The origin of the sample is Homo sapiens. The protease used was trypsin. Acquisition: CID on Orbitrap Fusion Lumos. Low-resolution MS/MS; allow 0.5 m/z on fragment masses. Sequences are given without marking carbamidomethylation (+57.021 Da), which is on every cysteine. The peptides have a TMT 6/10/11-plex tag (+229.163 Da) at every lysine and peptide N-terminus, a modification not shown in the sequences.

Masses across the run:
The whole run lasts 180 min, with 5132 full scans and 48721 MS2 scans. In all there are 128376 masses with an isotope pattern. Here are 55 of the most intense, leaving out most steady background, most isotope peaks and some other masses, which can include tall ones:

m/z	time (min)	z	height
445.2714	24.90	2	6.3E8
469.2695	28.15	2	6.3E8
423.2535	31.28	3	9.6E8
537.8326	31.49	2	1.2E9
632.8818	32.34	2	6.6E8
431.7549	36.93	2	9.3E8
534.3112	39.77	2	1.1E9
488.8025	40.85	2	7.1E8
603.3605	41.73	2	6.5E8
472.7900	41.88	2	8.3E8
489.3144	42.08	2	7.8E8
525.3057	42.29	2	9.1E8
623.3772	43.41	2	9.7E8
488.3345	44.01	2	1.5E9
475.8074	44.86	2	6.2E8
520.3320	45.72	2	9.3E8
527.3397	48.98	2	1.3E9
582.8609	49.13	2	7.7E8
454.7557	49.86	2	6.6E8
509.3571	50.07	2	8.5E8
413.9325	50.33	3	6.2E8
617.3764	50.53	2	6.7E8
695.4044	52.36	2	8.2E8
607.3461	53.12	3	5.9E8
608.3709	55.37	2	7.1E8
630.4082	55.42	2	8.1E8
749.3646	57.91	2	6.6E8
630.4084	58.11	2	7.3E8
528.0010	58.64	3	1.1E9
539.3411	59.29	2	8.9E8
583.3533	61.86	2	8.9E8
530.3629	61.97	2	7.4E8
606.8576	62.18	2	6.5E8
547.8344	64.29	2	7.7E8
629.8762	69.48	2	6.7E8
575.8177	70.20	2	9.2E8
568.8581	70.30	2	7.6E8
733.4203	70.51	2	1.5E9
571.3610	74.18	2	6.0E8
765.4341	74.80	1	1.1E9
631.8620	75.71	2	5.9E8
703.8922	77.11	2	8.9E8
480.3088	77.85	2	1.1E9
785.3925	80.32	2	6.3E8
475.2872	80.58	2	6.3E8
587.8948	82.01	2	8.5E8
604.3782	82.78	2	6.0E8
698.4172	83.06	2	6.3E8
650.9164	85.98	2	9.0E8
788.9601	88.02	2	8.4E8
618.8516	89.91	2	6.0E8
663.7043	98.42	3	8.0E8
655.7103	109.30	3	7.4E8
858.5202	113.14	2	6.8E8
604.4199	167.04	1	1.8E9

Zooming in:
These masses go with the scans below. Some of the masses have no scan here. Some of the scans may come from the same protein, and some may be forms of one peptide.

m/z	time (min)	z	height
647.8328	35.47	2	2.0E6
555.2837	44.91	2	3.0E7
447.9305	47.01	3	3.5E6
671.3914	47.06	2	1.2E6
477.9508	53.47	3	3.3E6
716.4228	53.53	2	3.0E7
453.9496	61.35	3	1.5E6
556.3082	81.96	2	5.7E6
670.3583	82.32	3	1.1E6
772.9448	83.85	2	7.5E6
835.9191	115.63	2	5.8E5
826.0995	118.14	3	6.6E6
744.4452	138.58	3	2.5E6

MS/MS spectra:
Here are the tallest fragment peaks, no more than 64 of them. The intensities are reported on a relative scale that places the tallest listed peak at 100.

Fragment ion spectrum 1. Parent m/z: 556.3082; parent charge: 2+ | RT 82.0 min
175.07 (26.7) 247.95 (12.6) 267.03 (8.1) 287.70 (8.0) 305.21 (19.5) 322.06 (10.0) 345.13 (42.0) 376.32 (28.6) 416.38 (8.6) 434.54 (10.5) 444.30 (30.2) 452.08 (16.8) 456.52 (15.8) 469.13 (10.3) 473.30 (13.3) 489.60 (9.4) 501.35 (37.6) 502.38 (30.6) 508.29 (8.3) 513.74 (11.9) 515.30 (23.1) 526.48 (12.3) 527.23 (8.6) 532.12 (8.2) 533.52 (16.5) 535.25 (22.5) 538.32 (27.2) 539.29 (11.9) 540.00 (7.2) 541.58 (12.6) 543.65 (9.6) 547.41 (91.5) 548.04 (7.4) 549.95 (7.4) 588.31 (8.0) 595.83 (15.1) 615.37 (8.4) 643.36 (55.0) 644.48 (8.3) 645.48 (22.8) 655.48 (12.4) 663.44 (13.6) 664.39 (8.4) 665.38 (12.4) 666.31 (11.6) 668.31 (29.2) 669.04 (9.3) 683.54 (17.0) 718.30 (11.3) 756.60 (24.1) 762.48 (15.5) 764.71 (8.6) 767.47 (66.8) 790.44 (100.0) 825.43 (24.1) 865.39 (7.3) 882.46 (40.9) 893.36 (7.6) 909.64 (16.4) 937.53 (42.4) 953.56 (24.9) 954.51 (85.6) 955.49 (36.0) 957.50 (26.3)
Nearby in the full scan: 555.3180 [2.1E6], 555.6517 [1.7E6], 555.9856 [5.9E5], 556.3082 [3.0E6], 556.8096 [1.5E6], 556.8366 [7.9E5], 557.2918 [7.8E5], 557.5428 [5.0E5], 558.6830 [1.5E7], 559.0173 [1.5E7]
Possible peptides:
- DVAQFFR	99%
Peak annotations:
y1: 175.07
y2: 322.06
y3: 469.13
y5: 668.31
y6: 767.47
b1: 345.13
b2: 444.30
b3: 515.30
b4: 643.36
b5: 790.44
b6: 937.53
y2-NH3: 305.21
a4: 615.37
a5: 762.48
precursor-H2O(2+): 547.41
precursor-NH3(2+): 548.04
b4 isotope: 644.48

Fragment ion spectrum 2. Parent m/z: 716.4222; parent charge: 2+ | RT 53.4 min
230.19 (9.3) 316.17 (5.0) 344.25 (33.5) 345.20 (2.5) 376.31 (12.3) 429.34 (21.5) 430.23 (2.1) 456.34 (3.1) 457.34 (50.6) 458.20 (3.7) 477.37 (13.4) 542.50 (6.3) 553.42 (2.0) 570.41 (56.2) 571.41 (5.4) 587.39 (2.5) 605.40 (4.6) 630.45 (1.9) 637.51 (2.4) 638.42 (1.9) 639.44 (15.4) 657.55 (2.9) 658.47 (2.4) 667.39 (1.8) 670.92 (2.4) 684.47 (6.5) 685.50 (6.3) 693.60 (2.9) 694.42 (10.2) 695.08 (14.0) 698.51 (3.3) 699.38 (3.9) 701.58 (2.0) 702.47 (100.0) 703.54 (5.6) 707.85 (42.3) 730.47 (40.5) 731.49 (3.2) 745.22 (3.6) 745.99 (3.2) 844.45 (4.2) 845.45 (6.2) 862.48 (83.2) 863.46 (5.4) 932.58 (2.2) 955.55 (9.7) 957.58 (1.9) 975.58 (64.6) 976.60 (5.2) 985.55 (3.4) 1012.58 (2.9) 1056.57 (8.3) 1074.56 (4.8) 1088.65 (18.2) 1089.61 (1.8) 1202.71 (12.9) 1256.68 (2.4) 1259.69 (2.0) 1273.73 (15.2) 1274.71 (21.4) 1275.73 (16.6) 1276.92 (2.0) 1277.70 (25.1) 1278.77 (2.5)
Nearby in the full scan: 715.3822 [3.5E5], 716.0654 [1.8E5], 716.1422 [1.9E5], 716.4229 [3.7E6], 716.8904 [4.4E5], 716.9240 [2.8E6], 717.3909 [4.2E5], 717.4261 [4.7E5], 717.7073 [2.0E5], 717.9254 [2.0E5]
Possible peptides:
- NIICPQTK	99%
Peak annotations:
y1: 376.31
y2: 477.37
y3: 605.40
y4: 702.47
y5: 862.48
y6: 975.58
y7: 1088.65
b1: 344.25
b2: 457.34
b3: 570.41
b4: 730.47
b6: 955.55
b7: 1056.57
y3-H2O: 587.39
y4-H2O: 684.47
y5-H2O: 844.45
y5-NH3: 845.45
y6-H2O: 957.58
b3-NH3: 553.42
a1: 316.17
a2: 429.34
a3: 542.50
precursor-H2O(2+): 707.85
b2 isotope: 458.20
b3 isotope: 571.41
y4 isotope: 703.54
b4 isotope: 731.49
y5 isotope: 863.46
y6 isotope: 976.60
y7 isotope: 1089.61

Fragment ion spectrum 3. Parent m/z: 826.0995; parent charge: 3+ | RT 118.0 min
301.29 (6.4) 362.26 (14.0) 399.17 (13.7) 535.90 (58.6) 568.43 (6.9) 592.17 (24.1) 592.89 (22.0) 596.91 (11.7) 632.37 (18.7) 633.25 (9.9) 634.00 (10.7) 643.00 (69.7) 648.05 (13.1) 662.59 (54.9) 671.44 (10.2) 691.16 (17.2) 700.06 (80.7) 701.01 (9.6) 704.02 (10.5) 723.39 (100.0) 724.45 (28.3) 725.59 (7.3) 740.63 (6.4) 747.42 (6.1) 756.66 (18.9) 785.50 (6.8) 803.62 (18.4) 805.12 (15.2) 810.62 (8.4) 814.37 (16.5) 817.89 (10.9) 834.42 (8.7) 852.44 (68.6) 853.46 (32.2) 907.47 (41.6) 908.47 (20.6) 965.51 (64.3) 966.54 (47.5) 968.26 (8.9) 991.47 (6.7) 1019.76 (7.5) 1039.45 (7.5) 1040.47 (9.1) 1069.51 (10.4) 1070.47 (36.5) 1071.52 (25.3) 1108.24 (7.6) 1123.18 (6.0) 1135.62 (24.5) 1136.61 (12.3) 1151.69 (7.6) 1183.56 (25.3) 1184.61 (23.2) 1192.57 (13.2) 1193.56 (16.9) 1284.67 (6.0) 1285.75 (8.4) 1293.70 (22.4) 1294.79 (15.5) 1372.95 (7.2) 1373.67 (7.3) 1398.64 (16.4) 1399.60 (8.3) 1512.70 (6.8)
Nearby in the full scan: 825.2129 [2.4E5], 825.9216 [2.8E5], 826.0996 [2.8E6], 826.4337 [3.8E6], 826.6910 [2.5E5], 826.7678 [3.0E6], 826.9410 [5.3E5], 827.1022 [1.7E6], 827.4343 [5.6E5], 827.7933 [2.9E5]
Possible peptides:
- CLEFQYLTGGLIEPQVHSR	99%
Peak annotations:
y3: 399.17
y6: 723.39
y7: 852.44
y8: 965.51
y10: 1135.62
y10(2+): 568.43
y11: 1192.57
y11(2+): 596.91
y12: 1293.70
y13(2+): 704.02
y14(2+): 785.50
b3: 632.37
b5: 907.47
b6: 1070.47
b6(2+): 535.90
b7: 1183.56
b8: 1284.67
b8(2+): 643.00
b9(2+): 671.44
b10: 1398.64
b10(2+): 700.06
b11(2+): 756.66
b16(2+): 1039.45
b17(2+): 1108.24
b18(2+): 1151.69
y7-H2O: 834.42
b9-H2O(2+): 662.59
b11-H2O(2+): 747.42
a1 or y6(2+): 362.26
b3 isotope: 633.25
y6 isotope: 724.45
y7 isotope: 853.46
b5 isotope: 908.47
y8 isotope: 966.54
b6 isotope: 1071.52
y10 isotope: 1136.61
b7 isotope: 1184.61
y12 isotope: 1294.79
b10 isotope: 1399.60

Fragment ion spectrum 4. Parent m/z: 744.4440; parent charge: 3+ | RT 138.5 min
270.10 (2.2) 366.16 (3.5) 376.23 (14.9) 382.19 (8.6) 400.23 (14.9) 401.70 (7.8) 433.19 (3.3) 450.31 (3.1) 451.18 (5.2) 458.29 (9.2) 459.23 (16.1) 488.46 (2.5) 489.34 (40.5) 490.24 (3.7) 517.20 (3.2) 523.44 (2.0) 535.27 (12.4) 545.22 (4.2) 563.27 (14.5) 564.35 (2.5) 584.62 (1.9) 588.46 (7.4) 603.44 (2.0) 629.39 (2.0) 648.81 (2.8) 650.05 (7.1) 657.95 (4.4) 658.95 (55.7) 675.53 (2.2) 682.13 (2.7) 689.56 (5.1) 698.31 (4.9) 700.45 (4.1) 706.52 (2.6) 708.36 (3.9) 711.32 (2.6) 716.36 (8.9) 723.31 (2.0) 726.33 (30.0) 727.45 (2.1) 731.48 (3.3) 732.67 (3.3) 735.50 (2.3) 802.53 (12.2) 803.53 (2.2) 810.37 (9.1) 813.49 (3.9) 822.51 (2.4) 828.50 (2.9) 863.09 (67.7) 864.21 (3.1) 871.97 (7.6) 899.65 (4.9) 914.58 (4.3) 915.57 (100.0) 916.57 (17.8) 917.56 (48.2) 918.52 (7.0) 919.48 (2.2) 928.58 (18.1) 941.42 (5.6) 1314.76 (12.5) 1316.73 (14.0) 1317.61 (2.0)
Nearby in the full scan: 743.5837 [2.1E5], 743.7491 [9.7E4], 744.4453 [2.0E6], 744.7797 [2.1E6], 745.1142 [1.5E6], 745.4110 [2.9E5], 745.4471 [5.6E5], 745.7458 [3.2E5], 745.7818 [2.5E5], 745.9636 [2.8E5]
Possible peptides:
- FILQAIPSSQPMTVLK	99%
Peak annotations:
y1: 376.23
y2: 489.34
y3: 588.46
y4: 689.56
y6: 917.56
y6(2+): 459.23
y7(2+): 523.44
y10: 1316.73
y10(2+): 658.95
b3: 603.44
b4: 731.48
b5: 802.53
b6: 915.57
b6(2+): 458.29
b10: 1314.76
b10(2+): 657.95
b13(2+): 822.51
b13-H2O(2+): 813.49
b14-H2O(2+): 863.09
b6 isotope: 916.57
y6 isotope: 918.52
y10 isotope: 1317.61

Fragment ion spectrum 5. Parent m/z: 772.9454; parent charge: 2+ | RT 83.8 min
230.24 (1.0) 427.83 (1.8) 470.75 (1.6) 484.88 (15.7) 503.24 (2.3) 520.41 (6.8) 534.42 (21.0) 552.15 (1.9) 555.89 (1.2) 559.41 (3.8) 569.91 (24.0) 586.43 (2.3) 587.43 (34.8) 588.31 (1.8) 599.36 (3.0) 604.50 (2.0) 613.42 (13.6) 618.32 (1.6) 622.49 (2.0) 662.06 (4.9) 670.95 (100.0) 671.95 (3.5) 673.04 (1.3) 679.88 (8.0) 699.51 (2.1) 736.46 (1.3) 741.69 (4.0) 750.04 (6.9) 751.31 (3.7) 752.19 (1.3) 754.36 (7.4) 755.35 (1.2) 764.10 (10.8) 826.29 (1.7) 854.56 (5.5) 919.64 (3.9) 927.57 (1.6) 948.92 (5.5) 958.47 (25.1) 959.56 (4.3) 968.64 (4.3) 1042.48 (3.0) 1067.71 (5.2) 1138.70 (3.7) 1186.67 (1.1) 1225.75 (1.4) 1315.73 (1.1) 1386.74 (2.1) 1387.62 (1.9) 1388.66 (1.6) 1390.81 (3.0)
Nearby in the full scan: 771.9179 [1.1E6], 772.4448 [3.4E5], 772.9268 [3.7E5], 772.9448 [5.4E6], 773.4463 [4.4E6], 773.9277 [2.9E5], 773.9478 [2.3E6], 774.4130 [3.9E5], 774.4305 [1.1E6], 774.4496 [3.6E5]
Possible peptides:
- KPGINVASDW	99%
Peak annotations:
y9: 958.47
b1: 587.43
b3: 741.69
b4: 854.56
b5: 968.64
b5(2+): 484.88
b6: 1067.71
b6(2+): 534.42
b7: 1138.70
b7(2+): 569.91
b8: 1225.75
b8(2+): 613.42
b9(2+): 670.95
a1: 559.41
precursor-H2O(2+): 764.10
b1 isotope: 588.31
y9 isotope: 959.56

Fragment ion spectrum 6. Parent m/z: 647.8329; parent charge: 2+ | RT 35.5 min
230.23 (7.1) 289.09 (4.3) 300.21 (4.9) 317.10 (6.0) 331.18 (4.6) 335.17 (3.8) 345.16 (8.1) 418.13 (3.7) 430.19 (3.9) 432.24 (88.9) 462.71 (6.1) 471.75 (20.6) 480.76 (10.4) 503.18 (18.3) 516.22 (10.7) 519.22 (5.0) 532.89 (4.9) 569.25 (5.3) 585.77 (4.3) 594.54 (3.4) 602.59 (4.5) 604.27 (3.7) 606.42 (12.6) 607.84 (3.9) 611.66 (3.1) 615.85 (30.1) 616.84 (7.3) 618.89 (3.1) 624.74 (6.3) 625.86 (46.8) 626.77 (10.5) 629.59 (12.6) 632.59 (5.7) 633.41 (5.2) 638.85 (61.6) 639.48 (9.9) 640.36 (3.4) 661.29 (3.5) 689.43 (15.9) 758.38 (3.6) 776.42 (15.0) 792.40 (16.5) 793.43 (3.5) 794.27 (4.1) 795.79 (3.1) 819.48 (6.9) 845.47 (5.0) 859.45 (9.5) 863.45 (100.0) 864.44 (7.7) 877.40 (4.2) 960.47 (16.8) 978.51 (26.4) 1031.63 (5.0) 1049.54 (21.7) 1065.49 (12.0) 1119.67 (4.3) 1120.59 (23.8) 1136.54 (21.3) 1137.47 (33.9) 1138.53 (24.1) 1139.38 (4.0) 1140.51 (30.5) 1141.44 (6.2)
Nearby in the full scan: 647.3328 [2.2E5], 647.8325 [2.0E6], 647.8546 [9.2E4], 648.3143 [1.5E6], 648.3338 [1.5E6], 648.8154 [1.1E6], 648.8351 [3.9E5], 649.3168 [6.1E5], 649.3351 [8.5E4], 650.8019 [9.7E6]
Possible peptides:
- SDAWSTTAAR	99%
Peak annotations:
y4: 418.13
y5: 519.22
y6: 606.42
y7: 792.40
y8: 863.45
b2: 432.24
b3: 503.18
b4: 689.43
b5: 776.42
b6: 877.40
b8: 1049.54
b9: 1120.59
y3-NH3: 300.21
y8-H2O: 845.47
y9-H2O(2+): 480.76
b5-H2O: 758.38
b6-H2O: 859.45
b8-H2O: 1031.63
a4: 661.29
b7-H2O or y9-H2O: 960.47
y9 or b7: 978.51
precursor-H2O(2+): 638.85
y7 isotope: 793.43
y8 isotope: 864.44

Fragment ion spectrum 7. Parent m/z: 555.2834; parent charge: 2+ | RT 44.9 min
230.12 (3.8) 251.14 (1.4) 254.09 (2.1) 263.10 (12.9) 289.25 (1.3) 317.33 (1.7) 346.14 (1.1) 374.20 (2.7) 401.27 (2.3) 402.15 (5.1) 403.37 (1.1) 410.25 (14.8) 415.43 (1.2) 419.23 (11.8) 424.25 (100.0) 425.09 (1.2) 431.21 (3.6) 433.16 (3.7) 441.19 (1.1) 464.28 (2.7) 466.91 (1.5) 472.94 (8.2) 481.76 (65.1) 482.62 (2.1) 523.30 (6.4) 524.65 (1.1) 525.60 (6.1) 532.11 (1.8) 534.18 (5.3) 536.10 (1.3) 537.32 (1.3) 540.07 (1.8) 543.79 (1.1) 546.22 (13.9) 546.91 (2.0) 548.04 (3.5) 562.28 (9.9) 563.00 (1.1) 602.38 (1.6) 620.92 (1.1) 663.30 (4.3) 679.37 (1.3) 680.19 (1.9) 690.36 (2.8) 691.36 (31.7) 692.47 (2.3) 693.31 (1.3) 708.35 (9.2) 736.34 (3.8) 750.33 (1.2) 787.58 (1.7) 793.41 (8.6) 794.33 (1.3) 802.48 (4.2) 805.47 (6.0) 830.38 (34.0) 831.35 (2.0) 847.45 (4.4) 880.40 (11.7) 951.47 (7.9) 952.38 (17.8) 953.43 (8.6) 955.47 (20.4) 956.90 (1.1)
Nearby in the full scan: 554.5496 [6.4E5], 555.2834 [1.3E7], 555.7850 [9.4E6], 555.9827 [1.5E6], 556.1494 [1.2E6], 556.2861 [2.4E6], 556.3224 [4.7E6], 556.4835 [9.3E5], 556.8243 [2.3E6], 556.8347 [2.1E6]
Possible peptides:
- SGGMERPF	99%
Peak annotations:
y2: 263.10
y3: 419.23
y6: 736.34
y7: 793.41
b2: 374.20
b3: 431.21
b4: 562.28
b5: 691.36
b6: 847.45
b6(2+): 424.25
b7(2+): 472.94
y3-H2O: 401.27
y3-NH3: 402.15
b6-NH3: 830.38
a5: 663.30
precursor-H2O(2+): 546.22
b5 isotope: 692.47
y7 isotope: 794.33
b6-NH3 isotope: 831.35

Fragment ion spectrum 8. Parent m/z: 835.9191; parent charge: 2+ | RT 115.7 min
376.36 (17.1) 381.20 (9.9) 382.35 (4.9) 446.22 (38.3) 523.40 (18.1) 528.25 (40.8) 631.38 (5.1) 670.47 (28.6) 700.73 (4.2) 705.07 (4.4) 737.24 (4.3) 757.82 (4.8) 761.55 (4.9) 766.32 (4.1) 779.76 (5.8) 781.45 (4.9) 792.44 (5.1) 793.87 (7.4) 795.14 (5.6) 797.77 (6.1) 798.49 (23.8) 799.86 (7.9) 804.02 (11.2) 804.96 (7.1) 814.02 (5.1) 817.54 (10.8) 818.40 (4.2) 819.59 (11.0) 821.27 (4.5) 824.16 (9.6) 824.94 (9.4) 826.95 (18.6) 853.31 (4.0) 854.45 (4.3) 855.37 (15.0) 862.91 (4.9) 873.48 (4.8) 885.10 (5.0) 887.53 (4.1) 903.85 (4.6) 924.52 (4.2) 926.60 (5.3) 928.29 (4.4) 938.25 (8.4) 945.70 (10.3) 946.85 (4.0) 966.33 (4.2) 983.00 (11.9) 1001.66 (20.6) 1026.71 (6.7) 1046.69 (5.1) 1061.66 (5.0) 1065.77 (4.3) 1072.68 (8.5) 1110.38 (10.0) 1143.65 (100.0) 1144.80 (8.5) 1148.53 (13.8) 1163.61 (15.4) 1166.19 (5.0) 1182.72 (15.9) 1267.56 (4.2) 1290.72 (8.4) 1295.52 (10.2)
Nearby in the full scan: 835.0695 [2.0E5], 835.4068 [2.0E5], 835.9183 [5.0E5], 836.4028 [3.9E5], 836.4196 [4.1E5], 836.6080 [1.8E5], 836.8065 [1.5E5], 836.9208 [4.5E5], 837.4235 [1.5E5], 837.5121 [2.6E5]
Possible peptides: unidentified

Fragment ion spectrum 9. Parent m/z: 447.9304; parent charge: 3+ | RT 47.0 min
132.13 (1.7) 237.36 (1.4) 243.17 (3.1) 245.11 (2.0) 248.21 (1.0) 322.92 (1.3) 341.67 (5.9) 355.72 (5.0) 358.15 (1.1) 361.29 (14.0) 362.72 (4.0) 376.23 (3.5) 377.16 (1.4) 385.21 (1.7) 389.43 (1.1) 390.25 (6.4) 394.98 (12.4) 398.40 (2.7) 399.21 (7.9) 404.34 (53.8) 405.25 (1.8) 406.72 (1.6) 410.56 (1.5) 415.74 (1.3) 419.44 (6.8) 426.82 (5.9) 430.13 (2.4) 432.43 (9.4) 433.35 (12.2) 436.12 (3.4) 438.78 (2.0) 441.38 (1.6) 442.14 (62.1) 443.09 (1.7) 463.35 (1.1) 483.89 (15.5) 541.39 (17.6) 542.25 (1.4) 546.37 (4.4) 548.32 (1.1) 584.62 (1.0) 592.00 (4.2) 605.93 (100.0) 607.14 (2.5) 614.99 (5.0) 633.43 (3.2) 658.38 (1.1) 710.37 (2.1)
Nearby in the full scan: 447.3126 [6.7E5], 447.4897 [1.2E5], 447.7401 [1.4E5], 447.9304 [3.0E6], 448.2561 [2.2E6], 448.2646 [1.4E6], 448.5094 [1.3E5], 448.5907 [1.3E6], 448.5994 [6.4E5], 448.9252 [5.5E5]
Possible peptides:
- KHLEDEL	98%
Peak annotations:
y3: 376.23
b2(2+): 362.72
b3(2+): 419.44
b4(2+): 483.89
b5(2+): 541.39
b5(3+): 361.29
b6(2+): 605.93
b6(3+): 404.34
y2-H2O: 243.17
precursor-H2O(3+): 442.14

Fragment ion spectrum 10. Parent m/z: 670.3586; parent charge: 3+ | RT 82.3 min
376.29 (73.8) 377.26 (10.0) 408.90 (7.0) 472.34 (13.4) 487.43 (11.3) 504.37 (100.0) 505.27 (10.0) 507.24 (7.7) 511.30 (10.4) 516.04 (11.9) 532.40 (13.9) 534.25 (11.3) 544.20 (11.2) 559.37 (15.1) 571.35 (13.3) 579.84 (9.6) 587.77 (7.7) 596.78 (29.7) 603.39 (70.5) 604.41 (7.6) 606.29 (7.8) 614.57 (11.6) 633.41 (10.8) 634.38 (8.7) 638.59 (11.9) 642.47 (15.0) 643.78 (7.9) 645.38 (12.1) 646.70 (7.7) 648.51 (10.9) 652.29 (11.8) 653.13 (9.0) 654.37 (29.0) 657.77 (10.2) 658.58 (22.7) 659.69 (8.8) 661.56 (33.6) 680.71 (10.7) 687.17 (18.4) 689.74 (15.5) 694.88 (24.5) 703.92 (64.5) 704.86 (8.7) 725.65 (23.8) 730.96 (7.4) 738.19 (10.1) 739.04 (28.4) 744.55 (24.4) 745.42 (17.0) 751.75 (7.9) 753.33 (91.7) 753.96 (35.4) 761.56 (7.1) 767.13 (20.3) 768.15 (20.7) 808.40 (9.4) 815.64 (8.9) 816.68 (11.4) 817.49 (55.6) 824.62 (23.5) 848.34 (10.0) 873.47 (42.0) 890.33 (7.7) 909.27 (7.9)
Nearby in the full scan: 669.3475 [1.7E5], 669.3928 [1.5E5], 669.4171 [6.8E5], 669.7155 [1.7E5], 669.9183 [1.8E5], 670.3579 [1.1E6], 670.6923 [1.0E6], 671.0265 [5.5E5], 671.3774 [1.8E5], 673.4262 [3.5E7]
Possible peptides:
- EISDAQW(+3.99)EDVVQK	90%
Peak annotations:
y1: 376.29
y2: 504.37
y3: 603.39
y5: 817.49
b2: 472.34
b3: 559.37
b6: 873.47
b7(2+): 532.40
b8(2+): 596.78
b9(2+): 654.37
b10(2+): 703.92
b11(2+): 753.33
b8-H2O(2+): 587.77
y1 isotope: 377.26
y2 isotope: 505.27
y3 isotope: 604.41

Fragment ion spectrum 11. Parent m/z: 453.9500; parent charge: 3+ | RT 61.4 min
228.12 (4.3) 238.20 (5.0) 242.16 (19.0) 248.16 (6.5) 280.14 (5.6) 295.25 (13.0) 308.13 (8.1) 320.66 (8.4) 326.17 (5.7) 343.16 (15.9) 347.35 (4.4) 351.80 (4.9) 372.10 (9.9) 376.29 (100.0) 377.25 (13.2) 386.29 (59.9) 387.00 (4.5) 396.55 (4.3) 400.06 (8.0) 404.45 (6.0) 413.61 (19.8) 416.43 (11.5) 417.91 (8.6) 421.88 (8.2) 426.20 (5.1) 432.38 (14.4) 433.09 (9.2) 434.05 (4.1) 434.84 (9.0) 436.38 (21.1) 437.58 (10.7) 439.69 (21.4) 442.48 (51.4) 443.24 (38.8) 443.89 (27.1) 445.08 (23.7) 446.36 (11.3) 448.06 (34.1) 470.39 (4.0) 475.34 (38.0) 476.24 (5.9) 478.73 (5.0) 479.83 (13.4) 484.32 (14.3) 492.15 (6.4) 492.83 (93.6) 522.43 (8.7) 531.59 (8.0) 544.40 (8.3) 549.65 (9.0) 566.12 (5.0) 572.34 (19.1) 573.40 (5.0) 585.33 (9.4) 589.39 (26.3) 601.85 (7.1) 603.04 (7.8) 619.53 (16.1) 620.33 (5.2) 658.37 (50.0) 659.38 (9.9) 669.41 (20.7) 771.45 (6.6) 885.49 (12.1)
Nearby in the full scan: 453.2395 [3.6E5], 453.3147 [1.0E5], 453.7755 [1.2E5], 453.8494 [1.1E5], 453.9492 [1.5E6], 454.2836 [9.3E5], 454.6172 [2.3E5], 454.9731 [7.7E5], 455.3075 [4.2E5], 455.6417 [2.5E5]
Possible peptides:
- NISNLNVK	99%
Peak annotations:
y1: 376.29
y2: 475.34
y2(2+): 238.20
y3: 589.39
y3(2+): 295.25
y4(2+): 351.80
b3: 544.40
b4: 658.37
b5: 771.45
b5(2+): 386.29
b6: 885.49
b7(2+): 492.83
y3-NH3: 572.34
b4-H2O(2+): 320.66
precursor-H2O(3+): 448.06
y1 isotope: 377.25
y2 isotope: 476.24
y3-NH3 isotope: 573.40
b4 isotope: 659.38

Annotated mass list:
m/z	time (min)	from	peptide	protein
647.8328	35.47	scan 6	SDAWSTTAAR	RTEL1
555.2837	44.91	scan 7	SGGMERPF	GANAB
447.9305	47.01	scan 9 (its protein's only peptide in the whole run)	KHLEDEL	TXNDC12 (rests on one peptide)
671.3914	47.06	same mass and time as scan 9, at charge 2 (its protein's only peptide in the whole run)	KHLEDEL	TXNDC12 (rests on one peptide)
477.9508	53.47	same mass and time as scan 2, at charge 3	NIICPQTK	DST
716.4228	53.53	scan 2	NIICPQTK	DST
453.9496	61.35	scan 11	NISNLNVK	DST
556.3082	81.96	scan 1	DVAQFFR	RTEL1
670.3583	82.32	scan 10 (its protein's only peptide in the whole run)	EISDAQW(+3.99)EDVVQK	MEA1 (rests on one peptide)
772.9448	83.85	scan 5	KPGINVASDW	GANAB
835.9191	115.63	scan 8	unknown	-
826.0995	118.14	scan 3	CLEFQYLTGGLIEPQVHSR	DST
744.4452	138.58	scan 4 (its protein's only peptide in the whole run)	FILQAIPSSQPMTVLK	ELF1 (rests on one peptide)

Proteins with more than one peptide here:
- Scans 1 and 6: 2 peptides of Regulator of telomere elongation helicase 1 (RTEL1, Q9NZ71). These scans cover residues 438-447 and 744-750 of its 1219 residues.
- Scans 2, 3 and 11: 3 peptides of Isoform 3 of Dystonin (DST, Q03001-3). These scans cover residues 2327-2334, 2555-2573 and 2602-2609 of its 2649 residues.
- Scans 5 and 7: 2 peptides of Neutral alpha-glucosidase AB (GANAB, Q14697). These scans cover residues 591-598 and 930-939 of its 944 residues.